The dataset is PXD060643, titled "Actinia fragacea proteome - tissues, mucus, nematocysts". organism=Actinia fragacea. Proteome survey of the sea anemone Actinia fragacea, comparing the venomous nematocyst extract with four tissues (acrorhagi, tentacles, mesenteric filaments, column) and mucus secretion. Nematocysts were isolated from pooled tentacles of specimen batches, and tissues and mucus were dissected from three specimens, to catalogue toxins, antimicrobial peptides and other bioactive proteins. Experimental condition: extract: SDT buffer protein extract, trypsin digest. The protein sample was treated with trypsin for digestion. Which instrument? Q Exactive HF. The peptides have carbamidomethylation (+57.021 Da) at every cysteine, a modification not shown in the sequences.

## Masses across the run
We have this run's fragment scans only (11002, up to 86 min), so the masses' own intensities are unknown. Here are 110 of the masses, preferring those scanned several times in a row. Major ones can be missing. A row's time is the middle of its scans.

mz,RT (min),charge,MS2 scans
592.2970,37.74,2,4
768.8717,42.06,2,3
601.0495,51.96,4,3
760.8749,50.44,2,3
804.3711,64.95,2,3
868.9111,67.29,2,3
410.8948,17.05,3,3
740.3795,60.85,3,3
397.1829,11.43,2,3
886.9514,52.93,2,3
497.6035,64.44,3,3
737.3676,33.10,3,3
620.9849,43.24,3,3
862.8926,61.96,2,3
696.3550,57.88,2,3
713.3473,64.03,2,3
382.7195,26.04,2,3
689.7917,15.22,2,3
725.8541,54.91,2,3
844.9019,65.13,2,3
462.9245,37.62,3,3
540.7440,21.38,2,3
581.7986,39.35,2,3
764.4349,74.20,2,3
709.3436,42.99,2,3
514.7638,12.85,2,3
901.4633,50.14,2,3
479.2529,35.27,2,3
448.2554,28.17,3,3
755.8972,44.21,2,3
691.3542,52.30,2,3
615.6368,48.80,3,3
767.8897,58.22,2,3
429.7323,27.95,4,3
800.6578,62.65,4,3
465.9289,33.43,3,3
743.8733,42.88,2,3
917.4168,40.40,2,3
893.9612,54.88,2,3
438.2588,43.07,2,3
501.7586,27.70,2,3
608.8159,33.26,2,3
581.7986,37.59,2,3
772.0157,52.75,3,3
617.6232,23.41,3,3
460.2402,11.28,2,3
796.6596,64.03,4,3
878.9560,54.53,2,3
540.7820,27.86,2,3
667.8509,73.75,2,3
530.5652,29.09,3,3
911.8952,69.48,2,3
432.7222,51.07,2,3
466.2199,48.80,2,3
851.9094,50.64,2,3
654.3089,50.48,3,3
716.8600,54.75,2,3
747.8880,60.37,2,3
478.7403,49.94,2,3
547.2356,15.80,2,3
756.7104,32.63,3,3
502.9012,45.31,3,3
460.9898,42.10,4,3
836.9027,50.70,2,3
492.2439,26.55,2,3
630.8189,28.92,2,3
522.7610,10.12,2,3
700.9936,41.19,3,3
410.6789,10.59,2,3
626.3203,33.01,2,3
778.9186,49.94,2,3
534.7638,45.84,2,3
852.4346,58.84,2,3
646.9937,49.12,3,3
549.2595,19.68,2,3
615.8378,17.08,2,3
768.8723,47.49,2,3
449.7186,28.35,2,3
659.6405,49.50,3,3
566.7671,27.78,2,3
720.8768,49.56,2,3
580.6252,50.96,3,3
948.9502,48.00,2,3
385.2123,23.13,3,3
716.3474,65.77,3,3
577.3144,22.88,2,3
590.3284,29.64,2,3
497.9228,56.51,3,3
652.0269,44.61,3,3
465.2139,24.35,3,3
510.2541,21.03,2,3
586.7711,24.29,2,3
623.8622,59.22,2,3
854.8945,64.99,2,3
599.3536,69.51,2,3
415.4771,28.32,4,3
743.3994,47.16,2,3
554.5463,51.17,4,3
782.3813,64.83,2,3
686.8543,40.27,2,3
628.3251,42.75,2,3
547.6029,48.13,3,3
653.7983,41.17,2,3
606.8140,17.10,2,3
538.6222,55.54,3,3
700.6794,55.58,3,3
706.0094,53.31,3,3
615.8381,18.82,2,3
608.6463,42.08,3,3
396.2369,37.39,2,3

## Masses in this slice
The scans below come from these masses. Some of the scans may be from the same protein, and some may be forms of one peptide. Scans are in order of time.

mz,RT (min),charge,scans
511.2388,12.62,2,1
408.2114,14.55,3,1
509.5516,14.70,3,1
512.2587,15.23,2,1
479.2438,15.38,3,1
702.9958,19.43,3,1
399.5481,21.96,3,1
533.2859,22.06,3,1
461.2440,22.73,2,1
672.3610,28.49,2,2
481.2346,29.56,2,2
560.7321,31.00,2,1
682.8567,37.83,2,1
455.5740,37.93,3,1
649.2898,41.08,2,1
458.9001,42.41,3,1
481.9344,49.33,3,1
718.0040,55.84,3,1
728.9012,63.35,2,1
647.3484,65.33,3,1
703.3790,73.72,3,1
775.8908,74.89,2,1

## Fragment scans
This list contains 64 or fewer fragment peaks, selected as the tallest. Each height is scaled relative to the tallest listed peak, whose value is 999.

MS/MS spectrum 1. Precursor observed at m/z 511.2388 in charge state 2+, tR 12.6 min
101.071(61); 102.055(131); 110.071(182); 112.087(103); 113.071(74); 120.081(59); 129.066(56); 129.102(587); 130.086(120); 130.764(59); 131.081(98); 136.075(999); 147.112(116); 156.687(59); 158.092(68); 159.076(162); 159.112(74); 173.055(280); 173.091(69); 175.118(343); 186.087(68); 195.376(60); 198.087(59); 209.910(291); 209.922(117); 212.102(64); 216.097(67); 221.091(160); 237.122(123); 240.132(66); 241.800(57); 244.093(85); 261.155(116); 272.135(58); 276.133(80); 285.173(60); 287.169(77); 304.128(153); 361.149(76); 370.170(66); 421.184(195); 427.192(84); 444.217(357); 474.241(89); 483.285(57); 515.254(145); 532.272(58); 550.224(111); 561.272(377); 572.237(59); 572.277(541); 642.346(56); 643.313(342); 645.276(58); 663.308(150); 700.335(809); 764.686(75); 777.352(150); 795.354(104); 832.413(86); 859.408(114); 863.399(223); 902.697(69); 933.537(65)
Interpretation: GTYGAGAGPDR
Reliability: 0.99
Source protein: Scaffold attachment factor B1-like isoform X1 (LOC116296390, A0A6P8I6C1, Actinia tenebrosa)
What each peak is:
mz,ion
101.071,GA-28 internal
112.087,Imm-R-17
129.066,GA internal
131.081,a2
136.075,Imm-Y
158.092,y1-17
159.076,b2
175.118,y1
186.087,GAG internal
221.091,YG internal
272.135,y2-18
304.128,b3-18
361.149,b4-18
370.170,y3-17
427.192,y4-17
444.217,y4
515.254,y5
572.277,y6
643.313,y7
700.335,y8
863.399,y9

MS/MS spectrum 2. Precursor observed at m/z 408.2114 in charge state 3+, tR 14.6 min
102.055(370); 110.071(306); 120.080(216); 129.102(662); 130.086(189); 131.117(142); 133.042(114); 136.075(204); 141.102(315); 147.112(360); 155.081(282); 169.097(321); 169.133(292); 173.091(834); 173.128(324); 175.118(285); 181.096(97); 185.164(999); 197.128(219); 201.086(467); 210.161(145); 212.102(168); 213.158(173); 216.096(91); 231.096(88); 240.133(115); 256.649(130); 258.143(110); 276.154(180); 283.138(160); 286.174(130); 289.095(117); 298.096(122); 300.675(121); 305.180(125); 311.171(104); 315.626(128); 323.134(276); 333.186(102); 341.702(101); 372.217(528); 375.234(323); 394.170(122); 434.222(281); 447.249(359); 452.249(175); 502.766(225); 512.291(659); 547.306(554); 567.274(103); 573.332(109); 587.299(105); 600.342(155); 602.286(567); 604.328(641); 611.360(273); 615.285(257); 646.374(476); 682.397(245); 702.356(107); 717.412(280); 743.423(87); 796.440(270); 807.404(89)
Interpretation: AEEPNAVHSIR
Reliability: 0.99
Source protein: Inositol-1-monophosphatase (LOC116296610, A0A6P8I709, Actinia tenebrosa)
What each peak is:
mz,ion
102.055,Imm-E
110.071,Imm-H
173.091,a2
175.118,y1
201.086,b2
256.649,y4(2+)
283.138,PNA internal
333.186,y6-17(2+)
341.702,y6(2+)
375.234,y3
447.249,y8(2+)
502.766,y9-18(2+)
512.291,y4
611.360,y5
682.397,y6
796.440,y7

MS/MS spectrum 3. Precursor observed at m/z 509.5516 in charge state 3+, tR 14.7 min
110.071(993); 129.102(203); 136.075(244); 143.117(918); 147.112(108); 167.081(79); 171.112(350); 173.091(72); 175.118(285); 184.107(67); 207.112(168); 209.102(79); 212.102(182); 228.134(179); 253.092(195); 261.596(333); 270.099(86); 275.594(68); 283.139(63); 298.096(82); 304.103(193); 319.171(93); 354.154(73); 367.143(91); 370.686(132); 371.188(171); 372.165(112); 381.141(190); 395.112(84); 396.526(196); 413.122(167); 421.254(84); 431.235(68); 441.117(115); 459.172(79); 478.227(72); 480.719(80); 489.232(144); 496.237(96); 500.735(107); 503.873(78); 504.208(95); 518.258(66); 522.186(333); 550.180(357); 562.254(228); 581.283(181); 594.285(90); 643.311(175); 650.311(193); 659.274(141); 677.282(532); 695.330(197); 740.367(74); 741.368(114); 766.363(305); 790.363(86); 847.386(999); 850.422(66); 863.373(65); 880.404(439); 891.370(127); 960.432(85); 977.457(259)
Interpretation: HDCHPNANCFVR
Reliability: 0.99
Source protein: Uncharacterized protein LOC116306668 (LOC116306668, A0A6P8IYL8, Actinia tenebrosa)
What each peak is:
mz,ion
110.071,Imm-H
175.118,y1
253.092,b2
275.594,b4(2+)
283.139,PNA internal
381.141,b6(2+)
395.112,b3-18
413.122,b3
421.254,y3
480.719,y8-17(2+)
489.232,y8(2+)
503.873,precursor-17(3+)
504.208,precursor-17(3+) isotope
522.186,a4
550.180,b4
581.283,y4
695.330,y5
766.363,y6
863.373,y7-17
880.404,y7
960.432,y8-17
977.457,y8

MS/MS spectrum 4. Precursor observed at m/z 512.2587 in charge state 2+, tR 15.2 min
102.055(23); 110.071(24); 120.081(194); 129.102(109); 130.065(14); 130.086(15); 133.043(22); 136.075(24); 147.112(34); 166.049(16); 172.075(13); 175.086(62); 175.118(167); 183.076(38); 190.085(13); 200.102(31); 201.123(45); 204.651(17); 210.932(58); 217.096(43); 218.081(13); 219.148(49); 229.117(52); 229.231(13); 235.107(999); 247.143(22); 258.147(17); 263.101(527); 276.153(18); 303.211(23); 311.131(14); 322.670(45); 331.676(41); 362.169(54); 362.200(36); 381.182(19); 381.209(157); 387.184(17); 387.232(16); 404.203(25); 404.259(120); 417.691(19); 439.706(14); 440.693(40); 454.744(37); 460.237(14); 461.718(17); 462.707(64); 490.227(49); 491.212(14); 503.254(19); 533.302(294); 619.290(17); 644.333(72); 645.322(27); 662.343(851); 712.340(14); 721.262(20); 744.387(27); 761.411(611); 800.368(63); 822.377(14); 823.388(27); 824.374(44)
Interpretation: DFVEETKR
Reliability: 0.99
Source protein: Uncharacterized protein LOC116307088 (LOC116307088, A0A6P8J0U0, Actinia tenebrosa)
What each peak is:
mz,ion
102.055,Imm-E
120.081,Imm-F
175.118,y1
201.123,VE-28 internal
219.148,FV-28 internal
229.117,VE internal
235.107,a2
247.143,FV internal
258.147,y4-18(2+)
263.101,b2
303.211,y2
322.670,y5-18(2+)
331.676,y5(2+)
362.169,b3
381.209,y6(2+)
387.232,y3-17
404.259,y3
454.744,y7(2+)
491.212,b4
503.254,precursor-18(2+)
533.302,y4
644.333,y5-18
645.322,y5-17
662.343,y5
744.387,y6-17
761.411,y6

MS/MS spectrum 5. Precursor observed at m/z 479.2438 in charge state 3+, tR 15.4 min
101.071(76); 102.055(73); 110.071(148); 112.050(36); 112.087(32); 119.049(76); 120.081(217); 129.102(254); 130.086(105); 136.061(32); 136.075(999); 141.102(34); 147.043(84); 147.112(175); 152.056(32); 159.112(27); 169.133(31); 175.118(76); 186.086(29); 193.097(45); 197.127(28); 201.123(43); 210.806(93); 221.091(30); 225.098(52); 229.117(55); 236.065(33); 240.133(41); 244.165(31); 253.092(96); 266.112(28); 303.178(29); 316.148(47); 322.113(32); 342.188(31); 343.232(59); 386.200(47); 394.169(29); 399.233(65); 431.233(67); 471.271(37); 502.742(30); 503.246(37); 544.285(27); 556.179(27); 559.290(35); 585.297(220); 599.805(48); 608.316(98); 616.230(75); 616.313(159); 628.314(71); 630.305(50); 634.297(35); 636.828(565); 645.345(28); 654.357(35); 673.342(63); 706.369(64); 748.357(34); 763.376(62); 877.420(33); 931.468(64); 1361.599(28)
Interpretation: YGQRPAFGQQQR
Reliability: 0.99
Source protein: Extensin-like (LOC116293475, A0A6P8HK62, Actinia tenebrosa)
What each peak is:
mz,ion
101.071,Imm-Q
112.087,Imm-R-17
120.081,Imm-F
136.075,Imm-Y
175.118,y1
186.086,GQ internal
193.097,a2
221.091,b2
303.178,y2
342.188,GQR internal
431.233,y3
503.246,b9(2+)
544.285,y9(2+)
559.290,y4
599.805,y10-17(2+)
608.316,y10(2+)
616.313,y5
628.314,y11-17(2+)
636.828,y11(2+)
645.345,a6
673.342,b6
763.376,y6
877.420,b8
931.468,y8

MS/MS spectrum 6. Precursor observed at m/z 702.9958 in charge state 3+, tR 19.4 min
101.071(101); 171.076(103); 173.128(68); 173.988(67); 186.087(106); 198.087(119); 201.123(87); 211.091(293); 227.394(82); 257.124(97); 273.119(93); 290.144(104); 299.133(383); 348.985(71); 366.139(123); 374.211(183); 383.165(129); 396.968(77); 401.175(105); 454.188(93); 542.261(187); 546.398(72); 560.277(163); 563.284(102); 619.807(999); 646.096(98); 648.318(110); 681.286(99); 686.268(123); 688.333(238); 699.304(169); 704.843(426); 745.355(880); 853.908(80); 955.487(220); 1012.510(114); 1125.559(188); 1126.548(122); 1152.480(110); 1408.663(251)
Interpretation: GSAGQP[Oxidation]GQP[Oxidation]GP[Oxidation]P[Oxidation]GPIGGAGEAGAR
Reliability: 0.70
Source protein: Collagen alpha-1(I) chain-like (LOC116294868, A0A6P8I0K1, Actinia tenebrosa), if the peptide is right
What each peak is:
mz,ion
101.071,Imm-Q
171.076,P[Oxidation]G internal
186.087,GQ internal
198.087,b3-18
257.124,AGQ internal
273.119,b4
299.133,GQP[Oxidation] internal
374.211,y4
383.165,b5-18
401.175,b5
454.188,P[Oxidation]GP[Oxidation]P[Oxidation]G internal
542.261,y6-18
560.277,y6
563.284,y13(2+)
619.807,y14(2+)
648.318,y15(2+)
681.286,b8-18
688.333,y8
699.304,b8
704.843,y16(2+)
745.355,y9
853.908,y19(2+)
955.487,y11
1012.510,y12
1125.559,y13
1152.480,b13
1408.663,y16

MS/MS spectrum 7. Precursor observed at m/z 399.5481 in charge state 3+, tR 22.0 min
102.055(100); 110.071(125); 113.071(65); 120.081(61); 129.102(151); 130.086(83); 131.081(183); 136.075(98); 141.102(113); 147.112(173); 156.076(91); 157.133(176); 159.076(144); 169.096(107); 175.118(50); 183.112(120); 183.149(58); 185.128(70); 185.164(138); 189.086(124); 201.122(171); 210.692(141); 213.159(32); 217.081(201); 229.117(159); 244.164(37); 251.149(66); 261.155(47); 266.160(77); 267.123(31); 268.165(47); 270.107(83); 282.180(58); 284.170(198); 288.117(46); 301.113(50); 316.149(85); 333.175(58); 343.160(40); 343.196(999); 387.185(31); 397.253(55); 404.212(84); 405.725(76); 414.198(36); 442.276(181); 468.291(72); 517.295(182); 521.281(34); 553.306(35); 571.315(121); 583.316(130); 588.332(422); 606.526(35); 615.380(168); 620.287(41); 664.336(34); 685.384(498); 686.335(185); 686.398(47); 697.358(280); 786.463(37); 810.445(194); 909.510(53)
Interpretation: ASEVINDALHK
Reliability: 0.99
Source protein: Inositol-1-monophosphatase (LOC116296610, A0A6P8I709, Actinia tenebrosa)
What each peak is:
mz,ion
102.055,Imm-E
110.071,Imm-H
129.102,y1-18
130.086,y1-17
131.081,a2
147.112,y1
159.076,b2
266.160,y2-18
270.107,b3-18
284.170,y2
288.117,b3
301.113,NDA internal
316.149,SEV internal
343.160,IND internal
387.185,b4
397.253,y3
405.725,y7(2+)
414.198,INDA internal
468.291,y4
583.316,y5
697.358,y6
810.445,y7
909.510,y8

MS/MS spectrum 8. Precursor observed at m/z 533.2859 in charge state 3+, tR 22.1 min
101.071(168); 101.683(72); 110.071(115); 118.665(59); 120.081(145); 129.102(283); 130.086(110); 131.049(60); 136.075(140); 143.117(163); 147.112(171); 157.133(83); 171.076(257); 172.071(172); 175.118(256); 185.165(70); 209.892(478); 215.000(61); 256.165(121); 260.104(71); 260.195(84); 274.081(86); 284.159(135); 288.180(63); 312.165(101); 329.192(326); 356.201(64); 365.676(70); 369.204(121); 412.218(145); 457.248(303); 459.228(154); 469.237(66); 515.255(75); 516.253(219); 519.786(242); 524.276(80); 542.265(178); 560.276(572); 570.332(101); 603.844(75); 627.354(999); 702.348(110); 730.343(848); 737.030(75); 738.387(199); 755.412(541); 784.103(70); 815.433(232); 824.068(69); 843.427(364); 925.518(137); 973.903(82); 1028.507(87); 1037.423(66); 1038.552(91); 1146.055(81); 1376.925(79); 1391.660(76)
Interpretation: RGSTGTP[Oxidation]GLQGLQGPR
Reliability: 0.90
Source protein: Collagen alpha-1(I) chain-like (LOC116294868, A0A6P8I0K1, Actinia tenebrosa)
What each peak is:
mz,ion
101.071,Imm-Q
171.076,P[Oxidation]G internal
175.118,y1
284.159,P[Oxidation]GL internal
312.165,y3-17
329.192,y3
365.676,b8(2+)
412.218,P[Oxidation]GLQ internal
457.248,y4
459.228,b5
469.237,P[Oxidation]GLQG internal
519.786,y10(2+)
542.265,b6-18
560.276,b6
570.332,y5
627.354,y6
702.348,a8
730.343,b8
738.387,y7-17
755.412,y7
815.433,a9
843.427,b9
925.518,y9
1028.507,b11

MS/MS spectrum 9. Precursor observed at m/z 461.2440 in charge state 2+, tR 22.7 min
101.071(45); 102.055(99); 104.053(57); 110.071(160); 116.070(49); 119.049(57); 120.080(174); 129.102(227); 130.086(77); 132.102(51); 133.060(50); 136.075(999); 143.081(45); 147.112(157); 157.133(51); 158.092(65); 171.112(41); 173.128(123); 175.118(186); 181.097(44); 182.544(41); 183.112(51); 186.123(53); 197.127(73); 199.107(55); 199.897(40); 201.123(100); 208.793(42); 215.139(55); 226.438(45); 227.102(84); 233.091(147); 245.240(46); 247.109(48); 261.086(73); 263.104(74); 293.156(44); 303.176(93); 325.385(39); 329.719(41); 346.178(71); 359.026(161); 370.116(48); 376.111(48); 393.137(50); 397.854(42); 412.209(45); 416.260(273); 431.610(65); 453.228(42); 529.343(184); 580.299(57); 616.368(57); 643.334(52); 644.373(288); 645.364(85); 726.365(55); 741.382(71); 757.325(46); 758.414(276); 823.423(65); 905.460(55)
Interpretation: YNDIIQR
Reliability: 0.99
Source protein: Glyoxylate reductase/hydroxypyruvate reductase (LOC116287637, A0A6P8H3Z9, Actinia tenebrosa)
What each peak is:
mz,ion
101.071,Imm-Q
136.075,Imm-Y
158.092,y1-17
175.118,y1
261.086,b2-17
303.176,y2
376.111,b3-17
393.137,b3
416.260,y3
529.343,y4
644.373,y5
741.382,y6-17
758.414,y6

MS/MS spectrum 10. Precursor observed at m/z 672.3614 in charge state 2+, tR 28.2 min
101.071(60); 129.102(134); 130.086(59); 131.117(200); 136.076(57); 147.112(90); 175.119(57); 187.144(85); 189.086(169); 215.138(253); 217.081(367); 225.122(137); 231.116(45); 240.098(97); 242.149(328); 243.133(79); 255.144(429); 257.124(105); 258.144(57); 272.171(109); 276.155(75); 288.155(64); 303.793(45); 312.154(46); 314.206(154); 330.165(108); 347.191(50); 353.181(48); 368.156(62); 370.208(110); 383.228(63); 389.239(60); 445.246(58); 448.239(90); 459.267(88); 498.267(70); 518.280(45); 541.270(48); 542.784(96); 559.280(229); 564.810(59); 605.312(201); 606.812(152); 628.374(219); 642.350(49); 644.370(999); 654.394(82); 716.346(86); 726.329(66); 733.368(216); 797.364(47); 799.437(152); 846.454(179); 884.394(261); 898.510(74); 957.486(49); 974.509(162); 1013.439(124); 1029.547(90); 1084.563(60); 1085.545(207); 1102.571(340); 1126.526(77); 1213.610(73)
Interpretation: IQQQIQSELEK
Reliability: 0.99
Source protein: Prefoldin subunit 6-like (LOC116308233, A0A6P8J478, Actinia tenebrosa)
What each peak is:
mz,ion
101.071,Imm-Q
129.102,y1-18
130.086,y1-17
147.112,y1
225.122,b2-17
242.149,b2
258.144,y2-18
276.155,y2
312.154,SEL-18 internal
330.165,SEL internal
353.181,b3-17
370.208,b3
389.239,y3
498.267,b4
518.280,y4
542.784,y9-18(2+)
605.312,y5
606.812,y10-18(2+)
716.346,y6-17
733.368,y6
846.454,y7
957.486,y8-17
974.509,y8
1084.563,y9-18
1085.545,y9-17
1102.571,y9
1213.610,y10-17

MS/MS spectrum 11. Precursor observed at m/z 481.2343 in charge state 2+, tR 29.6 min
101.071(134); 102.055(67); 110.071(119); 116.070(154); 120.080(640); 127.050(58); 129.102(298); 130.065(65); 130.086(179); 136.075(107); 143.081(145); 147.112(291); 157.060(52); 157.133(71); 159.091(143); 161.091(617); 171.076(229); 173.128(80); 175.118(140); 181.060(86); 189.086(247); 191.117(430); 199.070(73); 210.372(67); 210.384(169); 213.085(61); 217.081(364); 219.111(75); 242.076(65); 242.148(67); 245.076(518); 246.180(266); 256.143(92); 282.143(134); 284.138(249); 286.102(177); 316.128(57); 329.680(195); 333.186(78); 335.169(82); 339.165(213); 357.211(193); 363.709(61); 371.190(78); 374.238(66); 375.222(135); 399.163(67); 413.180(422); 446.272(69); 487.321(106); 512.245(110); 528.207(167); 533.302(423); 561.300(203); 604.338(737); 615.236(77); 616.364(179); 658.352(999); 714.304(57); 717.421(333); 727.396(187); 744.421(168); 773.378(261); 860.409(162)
Interpretation: TSDPWEVK
Reliability: 0.99
Source protein: Myelin transcription factor 1-like protein (LOC116295369, A0A6P8HUE4, Actinia tenebrosa)
What each peak is:
mz,ion
102.055,Imm-E
129.102,y1-18
130.086,y1-17
147.112,y1
159.091,Imm-W
161.091,a2
171.076,b2-18
189.086,b2
246.180,y2
286.102,b3-18
329.680,y5(2+)
357.211,y3-18
375.222,y3
399.163,DPW internal
413.180,PWE internal
512.245,PWEV internal
528.207,DPWE internal
561.300,y4
658.352,y5
773.378,y6
860.409,y7

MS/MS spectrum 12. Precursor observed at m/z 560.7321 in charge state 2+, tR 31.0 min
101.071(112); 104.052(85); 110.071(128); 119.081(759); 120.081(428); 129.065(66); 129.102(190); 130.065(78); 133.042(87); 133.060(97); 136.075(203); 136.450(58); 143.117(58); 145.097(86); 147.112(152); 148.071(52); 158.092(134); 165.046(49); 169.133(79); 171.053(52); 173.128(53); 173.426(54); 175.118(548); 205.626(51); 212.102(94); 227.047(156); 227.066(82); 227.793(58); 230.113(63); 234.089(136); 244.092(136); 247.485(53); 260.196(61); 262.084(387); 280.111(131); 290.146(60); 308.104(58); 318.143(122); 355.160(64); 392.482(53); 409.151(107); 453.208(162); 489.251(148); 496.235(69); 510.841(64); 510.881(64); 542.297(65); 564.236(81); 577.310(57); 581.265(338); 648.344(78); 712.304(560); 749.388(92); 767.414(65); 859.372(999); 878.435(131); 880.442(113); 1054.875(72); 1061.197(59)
Interpretation: TCFMQYDR
Reliability: 0.99
Source protein: Sorcin-like isoform X1 (LOC116305206, A0A6P8IVC6, Actinia tenebrosa)
What each peak is:
mz,ion
101.071,Imm-Q
104.052,Imm-M
120.081,Imm-F
133.042,Imm-C(cam)
136.075,Imm-Y
158.092,y1-17
175.118,y1
234.089,a2
262.084,b2
280.111,CF-28 internal
290.146,y2
308.104,CF internal
409.151,b3
453.208,y3
564.236,y4-17
581.265,y4
712.304,y5
859.372,y6

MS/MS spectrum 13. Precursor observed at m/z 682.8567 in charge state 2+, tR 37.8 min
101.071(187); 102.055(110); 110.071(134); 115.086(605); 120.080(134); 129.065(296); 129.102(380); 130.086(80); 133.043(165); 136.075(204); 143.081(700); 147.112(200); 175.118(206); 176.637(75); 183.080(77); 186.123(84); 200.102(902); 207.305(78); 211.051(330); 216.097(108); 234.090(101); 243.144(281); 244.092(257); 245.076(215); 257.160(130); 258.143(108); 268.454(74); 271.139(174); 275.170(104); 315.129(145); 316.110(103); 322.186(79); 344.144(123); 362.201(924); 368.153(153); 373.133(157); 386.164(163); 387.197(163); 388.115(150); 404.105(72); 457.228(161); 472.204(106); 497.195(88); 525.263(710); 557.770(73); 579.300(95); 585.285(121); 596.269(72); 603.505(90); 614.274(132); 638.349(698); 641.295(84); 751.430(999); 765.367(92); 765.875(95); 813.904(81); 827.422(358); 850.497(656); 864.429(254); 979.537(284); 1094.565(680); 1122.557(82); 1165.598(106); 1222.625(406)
Interpretation: AAGADEVILYSQK
Reliability: 0.99
Source protein: Uncharacterized protein LOC116307088 (LOC116307088, A0A6P8J0U0, Actinia tenebrosa)
What each peak is:
mz,ion
101.071,Imm-Q
102.055,Imm-E
115.086,a2
129.065,AG internal
129.102,y1-18
130.086,y1-17
136.075,Imm-Y
143.081,b2
147.112,y1
200.102,b3
216.097,SQ internal
243.144,a4
244.092,GAD internal
245.076,DE internal
257.160,y2-18
258.143,y2-17
271.139,b4
275.170,y2
315.129,AGAD internal
316.110,ADE internal
344.144,DEV internal
362.201,y3
368.153,b5-18
373.133,GADE internal
386.164,b5
457.228,DEVI internal
497.195,b6-18
525.263,y4
596.269,b7-18
614.274,b7
638.349,y5
751.430,y6
850.497,y7
979.537,y8
1094.565,y9
1165.598,y10
1222.625,y11

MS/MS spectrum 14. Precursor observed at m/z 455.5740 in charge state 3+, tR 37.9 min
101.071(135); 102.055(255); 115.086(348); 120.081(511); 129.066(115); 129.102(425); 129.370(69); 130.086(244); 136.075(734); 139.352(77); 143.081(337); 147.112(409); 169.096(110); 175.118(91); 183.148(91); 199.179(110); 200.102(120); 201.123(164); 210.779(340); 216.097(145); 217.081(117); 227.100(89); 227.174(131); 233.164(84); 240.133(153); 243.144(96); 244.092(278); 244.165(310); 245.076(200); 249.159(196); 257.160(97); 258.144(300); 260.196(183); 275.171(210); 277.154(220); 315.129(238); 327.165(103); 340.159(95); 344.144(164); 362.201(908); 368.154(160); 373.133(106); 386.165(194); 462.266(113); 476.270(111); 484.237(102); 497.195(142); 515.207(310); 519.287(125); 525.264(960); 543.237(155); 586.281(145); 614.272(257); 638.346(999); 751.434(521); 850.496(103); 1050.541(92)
Same neutral mass as scan 13, in a different charge state and at about the same time. Recurring here: scan 13's b7, y1, y2, y3, y4, y5, y6 and y7.
Interpretation: AAGADEVILYSQK
Reliability: 0.99
Source protein: Uncharacterized protein LOC116307088 (LOC116307088, A0A6P8J0U0, Actinia tenebrosa)
What each peak is:
mz,ion
101.071,Imm-Q
102.055,Imm-E
115.086,a2
129.066,AG internal
129.102,y1-18
130.086,y1-17
136.075,Imm-Y
143.081,b2
147.112,y1
199.179,IL-28 internal
200.102,b3
216.097,SQ internal
217.081,DE-28 internal
227.174,IL internal
244.092,GAD internal
245.076,DE internal
249.159,LY-28 internal
257.160,y2-18
258.144,y2-17
275.171,y2
277.154,LY internal
315.129,AGAD internal
344.144,DEV internal
362.201,y3
368.154,b5-18
373.133,GADE internal
386.165,b5
497.195,b6-18
515.207,b6
525.264,y4
586.281,a7
614.272,b7
638.346,y5
751.434,y6
850.496,y7

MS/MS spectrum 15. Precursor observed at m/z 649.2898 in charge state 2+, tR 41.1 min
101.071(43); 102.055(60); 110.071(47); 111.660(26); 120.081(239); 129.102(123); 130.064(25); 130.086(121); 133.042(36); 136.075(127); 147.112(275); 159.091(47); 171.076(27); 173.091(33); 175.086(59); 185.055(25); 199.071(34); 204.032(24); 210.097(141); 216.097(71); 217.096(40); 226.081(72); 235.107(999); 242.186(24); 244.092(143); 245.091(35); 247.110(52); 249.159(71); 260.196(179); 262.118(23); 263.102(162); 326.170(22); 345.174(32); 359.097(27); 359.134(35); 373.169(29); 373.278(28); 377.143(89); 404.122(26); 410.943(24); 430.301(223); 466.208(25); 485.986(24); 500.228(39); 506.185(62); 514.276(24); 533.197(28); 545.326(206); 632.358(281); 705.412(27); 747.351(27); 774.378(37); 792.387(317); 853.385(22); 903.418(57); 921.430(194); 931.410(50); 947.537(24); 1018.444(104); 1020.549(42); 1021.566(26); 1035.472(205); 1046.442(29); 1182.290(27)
Interpretation: DFNECSN[Deamidated]GILK
Reliability: 0.99
Source protein: Uncharacterized protein LOC116306668 (LOC116306668, A0A6P8IYL8, Actinia tenebrosa)
What each peak is:
mz,ion
102.055,Imm-E
120.081,Imm-F
129.102,y1-18
130.086,y1-17
133.042,Imm-C(cam)
147.112,y1
216.097,NE-28 internal
226.081,NE-18 internal
235.107,a2
242.186,y2-18
244.092,NE internal
245.091,b2-18
260.196,y2
262.118,FN internal
263.102,b2
359.134,b3-18
373.169,SN[Deamidated]GI internal
373.278,y3
377.143,b3
404.122,NEC internal
430.301,y4
506.185,b4
545.326,y5
632.358,y6
774.378,y7-18
792.387,y7
903.418,y8-18
921.430,y8
1018.444,y9-17
1035.472,y9

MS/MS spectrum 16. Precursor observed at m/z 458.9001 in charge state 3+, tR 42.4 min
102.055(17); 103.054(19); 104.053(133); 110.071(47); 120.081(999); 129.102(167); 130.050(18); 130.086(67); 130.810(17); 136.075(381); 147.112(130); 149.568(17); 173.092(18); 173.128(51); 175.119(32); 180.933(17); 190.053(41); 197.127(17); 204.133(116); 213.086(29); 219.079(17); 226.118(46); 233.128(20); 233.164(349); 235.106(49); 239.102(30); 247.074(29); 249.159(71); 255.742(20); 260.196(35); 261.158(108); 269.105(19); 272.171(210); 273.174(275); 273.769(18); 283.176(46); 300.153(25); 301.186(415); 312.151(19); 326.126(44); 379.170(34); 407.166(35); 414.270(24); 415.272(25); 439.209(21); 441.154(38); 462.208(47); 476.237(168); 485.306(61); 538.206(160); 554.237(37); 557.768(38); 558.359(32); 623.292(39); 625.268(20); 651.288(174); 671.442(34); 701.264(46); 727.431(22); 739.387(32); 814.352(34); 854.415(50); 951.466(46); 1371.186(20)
Interpretation: no peptide assigned

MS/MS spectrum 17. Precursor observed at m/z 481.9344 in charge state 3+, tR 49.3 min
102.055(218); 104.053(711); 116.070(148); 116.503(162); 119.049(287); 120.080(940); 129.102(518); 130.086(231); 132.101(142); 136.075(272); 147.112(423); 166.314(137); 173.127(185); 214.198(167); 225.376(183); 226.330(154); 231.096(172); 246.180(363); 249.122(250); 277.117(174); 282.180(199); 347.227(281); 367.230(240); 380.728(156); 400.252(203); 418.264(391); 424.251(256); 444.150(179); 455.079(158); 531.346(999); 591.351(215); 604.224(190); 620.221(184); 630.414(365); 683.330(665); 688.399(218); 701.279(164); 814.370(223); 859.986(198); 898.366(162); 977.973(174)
Interpretation: LPAAASGDMVLATVK
Reliability: 0.99
Source protein: Large ribosomal subunit protein uL14 (LOC116295442, A0A6P8HUQ6, Actinia tenebrosa)
What each peak is:
mz,ion
104.053,Imm-M
129.102,y1-18
130.086,y1-17
147.112,y1
246.180,y2
282.180,b3
347.227,y3
400.252,y4-18
418.264,y4
424.251,b5
531.346,y5
630.414,y6
683.330,b8
814.370,b9

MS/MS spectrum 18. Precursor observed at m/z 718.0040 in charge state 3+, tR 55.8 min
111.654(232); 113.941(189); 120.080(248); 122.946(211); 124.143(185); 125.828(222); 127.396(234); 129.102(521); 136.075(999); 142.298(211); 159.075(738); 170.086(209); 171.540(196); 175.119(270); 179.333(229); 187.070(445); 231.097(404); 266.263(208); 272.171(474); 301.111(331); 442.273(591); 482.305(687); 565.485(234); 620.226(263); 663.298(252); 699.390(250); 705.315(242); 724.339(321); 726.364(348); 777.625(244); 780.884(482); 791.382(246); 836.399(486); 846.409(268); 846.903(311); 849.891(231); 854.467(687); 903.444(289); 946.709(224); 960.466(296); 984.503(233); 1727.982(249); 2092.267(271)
Interpretation: none found

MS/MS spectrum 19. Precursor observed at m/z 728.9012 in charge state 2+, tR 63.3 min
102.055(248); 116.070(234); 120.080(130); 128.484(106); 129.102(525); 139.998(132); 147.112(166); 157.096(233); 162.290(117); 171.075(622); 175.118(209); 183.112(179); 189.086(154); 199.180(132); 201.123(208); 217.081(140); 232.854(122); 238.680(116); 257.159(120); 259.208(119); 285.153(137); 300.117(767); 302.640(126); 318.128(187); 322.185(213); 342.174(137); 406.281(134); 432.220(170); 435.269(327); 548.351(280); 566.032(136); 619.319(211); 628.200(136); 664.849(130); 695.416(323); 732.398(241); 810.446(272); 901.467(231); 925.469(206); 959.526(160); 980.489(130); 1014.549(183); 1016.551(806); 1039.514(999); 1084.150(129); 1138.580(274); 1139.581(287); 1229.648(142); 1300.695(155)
Interpretation: GVAGGVGNLLCQLAK
Reliability: 0.99
Source protein: Uncharacterized protein LOC116307088 (LOC116307088, A0A6P8J0U0, Actinia tenebrosa)
What each peak is:
mz,ion
129.102,a2
147.112,y1
157.096,b2
201.123,y2-17
257.159,a4
285.153,b4
342.174,b5
619.319,y5
732.398,y6
959.526,y8
980.489,b11-18
1016.551,y9
1229.648,y12
1300.695,y13

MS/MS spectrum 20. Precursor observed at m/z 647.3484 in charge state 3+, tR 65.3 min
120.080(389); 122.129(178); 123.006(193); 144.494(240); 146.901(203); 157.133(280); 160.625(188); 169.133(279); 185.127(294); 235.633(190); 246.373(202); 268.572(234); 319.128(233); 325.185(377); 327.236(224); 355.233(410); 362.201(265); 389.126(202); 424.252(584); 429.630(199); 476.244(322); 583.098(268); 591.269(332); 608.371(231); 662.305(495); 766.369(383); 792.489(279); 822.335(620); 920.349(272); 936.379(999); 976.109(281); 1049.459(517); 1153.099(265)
Interpretation: IALGLPVGAVINCADNTGGK
Reliability: 0.99
Source protein: Large ribosomal subunit protein uL14 (LOC116295442, A0A6P8HUQ6, Actinia tenebrosa)
What each peak is:
mz,ion
157.133,a2
185.127,b2
325.185,PVGA internal
327.236,a4
355.233,b4
362.201,y4
424.252,PVGAV internal
476.244,y5
591.269,y6
662.305,y7
792.489,b9
822.335,y8
936.379,y9
1049.459,y10

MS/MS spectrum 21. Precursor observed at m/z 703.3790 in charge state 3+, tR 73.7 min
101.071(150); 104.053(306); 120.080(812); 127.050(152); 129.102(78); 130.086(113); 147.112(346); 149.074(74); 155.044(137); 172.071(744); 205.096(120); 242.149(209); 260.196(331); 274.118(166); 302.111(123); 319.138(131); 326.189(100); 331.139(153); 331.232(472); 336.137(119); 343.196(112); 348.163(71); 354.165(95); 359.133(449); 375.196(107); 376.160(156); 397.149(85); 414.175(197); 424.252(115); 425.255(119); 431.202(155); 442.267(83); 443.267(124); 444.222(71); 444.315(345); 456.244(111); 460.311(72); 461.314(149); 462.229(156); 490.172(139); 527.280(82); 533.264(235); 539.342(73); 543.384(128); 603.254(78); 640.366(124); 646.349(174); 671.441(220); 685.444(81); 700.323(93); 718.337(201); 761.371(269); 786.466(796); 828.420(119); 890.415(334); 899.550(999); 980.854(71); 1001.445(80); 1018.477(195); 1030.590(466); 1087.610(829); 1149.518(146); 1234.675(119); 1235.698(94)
Interpretation: none found

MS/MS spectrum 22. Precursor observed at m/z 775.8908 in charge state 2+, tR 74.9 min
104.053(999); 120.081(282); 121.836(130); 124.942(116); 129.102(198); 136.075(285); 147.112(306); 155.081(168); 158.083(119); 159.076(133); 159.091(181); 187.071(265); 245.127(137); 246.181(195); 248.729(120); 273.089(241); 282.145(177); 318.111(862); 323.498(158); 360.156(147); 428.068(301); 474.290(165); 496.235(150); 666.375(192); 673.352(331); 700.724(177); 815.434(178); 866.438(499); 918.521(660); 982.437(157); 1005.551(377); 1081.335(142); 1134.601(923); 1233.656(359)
Interpretation: DAMVESPFSILDVK
Reliability: 0.99
Source protein: Uncharacterized protein LOC116294035 (LOC116294035, A0A6P8HQN2, Actinia tenebrosa)
What each peak is:
mz,ion
104.053,Imm-M
120.081,Imm-F
129.102,y1-18
147.112,y1
159.076,a2
187.071,b2
245.127,PF internal
246.181,y2
318.111,b3
360.156,MVE internal
474.290,y4
673.352,PFSILD internal
918.521,y8
1005.551,y9
1134.601,y10
1233.656,y11

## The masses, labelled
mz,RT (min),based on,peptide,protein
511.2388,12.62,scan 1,GTYGAGAGPDR,Scaffold attachment factor B1-like isoform X1 (A0A6P8I6C1)
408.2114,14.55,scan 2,AEEPNAVHSIR,Inositol-1-monophosphatase (A0A6P8I709)
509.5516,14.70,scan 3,HDCHPNANCFVR,Uncharacterized protein LOC116306668 (A0A6P8IYL8)
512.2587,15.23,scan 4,DFVEETKR,Uncharacterized protein LOC116307088 (A0A6P8J0U0)
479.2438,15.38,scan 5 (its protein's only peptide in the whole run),YGQRPAFGQQQR,Extensin-like (A0A6P8HK62) (rests on one peptide)
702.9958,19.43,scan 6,GSAGQP[Oxidation]GQP[Oxidation]GP[Oxidation]P[Oxidation]GPIGGAGEAGAR (uncertain),"Collagen alpha-1(I) chain-like (A0A6P8I0K1), if the peptide is right"
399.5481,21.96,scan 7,ASEVINDALHK,Inositol-1-monophosphatase (A0A6P8I709)
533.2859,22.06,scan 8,RGSTGTP[Oxidation]GLQGLQGPR,Collagen alpha-1(I) chain-like (A0A6P8I0K1)
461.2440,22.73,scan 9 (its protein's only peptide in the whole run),YNDIIQR,Glyoxylate reductase/hydroxypyruvate reductase (A0A6P8H3Z9) (rests on one peptide)
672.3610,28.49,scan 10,IQQQIQSELEK,Prefoldin subunit 6-like (A0A6P8J478)
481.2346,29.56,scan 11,TSDPWEVK,Myelin transcription factor 1-like protein (A0A6P8HUE4)
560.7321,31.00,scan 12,TCFMQYDR,Sorcin-like isoform X1 (A0A6P8IVC6)
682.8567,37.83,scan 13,AAGADEVILYSQK,Uncharacterized protein LOC116307088 (A0A6P8J0U0)
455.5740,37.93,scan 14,AAGADEVILYSQK,Uncharacterized protein LOC116307088 (A0A6P8J0U0)
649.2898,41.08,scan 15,DFNECSN[Deamidated]GILK,Uncharacterized protein LOC116306668 (A0A6P8IYL8)
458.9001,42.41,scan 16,unassigned,-
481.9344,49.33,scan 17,LPAAASGDMVLATVK,Large ribosomal subunit protein uL14 (A0A6P8HUQ6)
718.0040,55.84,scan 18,unassigned,-
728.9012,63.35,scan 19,GVAGGVGNLLCQLAK,Uncharacterized protein LOC116307088 (A0A6P8J0U0)
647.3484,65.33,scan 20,IALGLPVGAVINCADNTGGK,Large ribosomal subunit protein uL14 (A0A6P8HUQ6)
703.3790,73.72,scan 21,unassigned,-
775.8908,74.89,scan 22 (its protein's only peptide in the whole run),DAMVESPFSILDVK,Uncharacterized protein LOC116294035 (A0A6P8HQN2) (rests on one peptide)

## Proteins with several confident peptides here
- Scans 2 and 7: 2 peptides of Inositol-1-monophosphatase (LOC116296610, A0A6P8I709, Actinia tenebrosa). These scans cover residues 19-29 and 183-193 of its 276 residues.
- Scans 3 and 15: 2 peptides of Uncharacterized protein LOC116306668 (LOC116306668, A0A6P8IYL8, Actinia tenebrosa). These scans cover residues 1574-1585 and 2613-2623 of its 3070 residues.
- Scans 4, 13, 14 and 19: 3 peptides of Uncharacterized protein LOC116307088 (LOC116307088, A0A6P8J0U0, Actinia tenebrosa). These scans cover residues 178-192 and 213-233 of its 354 residues.
- Scans 17 and 20: 2 peptides of Large ribosomal subunit protein uL14 (LOC116295442, A0A6P8HUQ6, Actinia tenebrosa). These scans cover residues 16-35 and 52-66 of its 140 residues.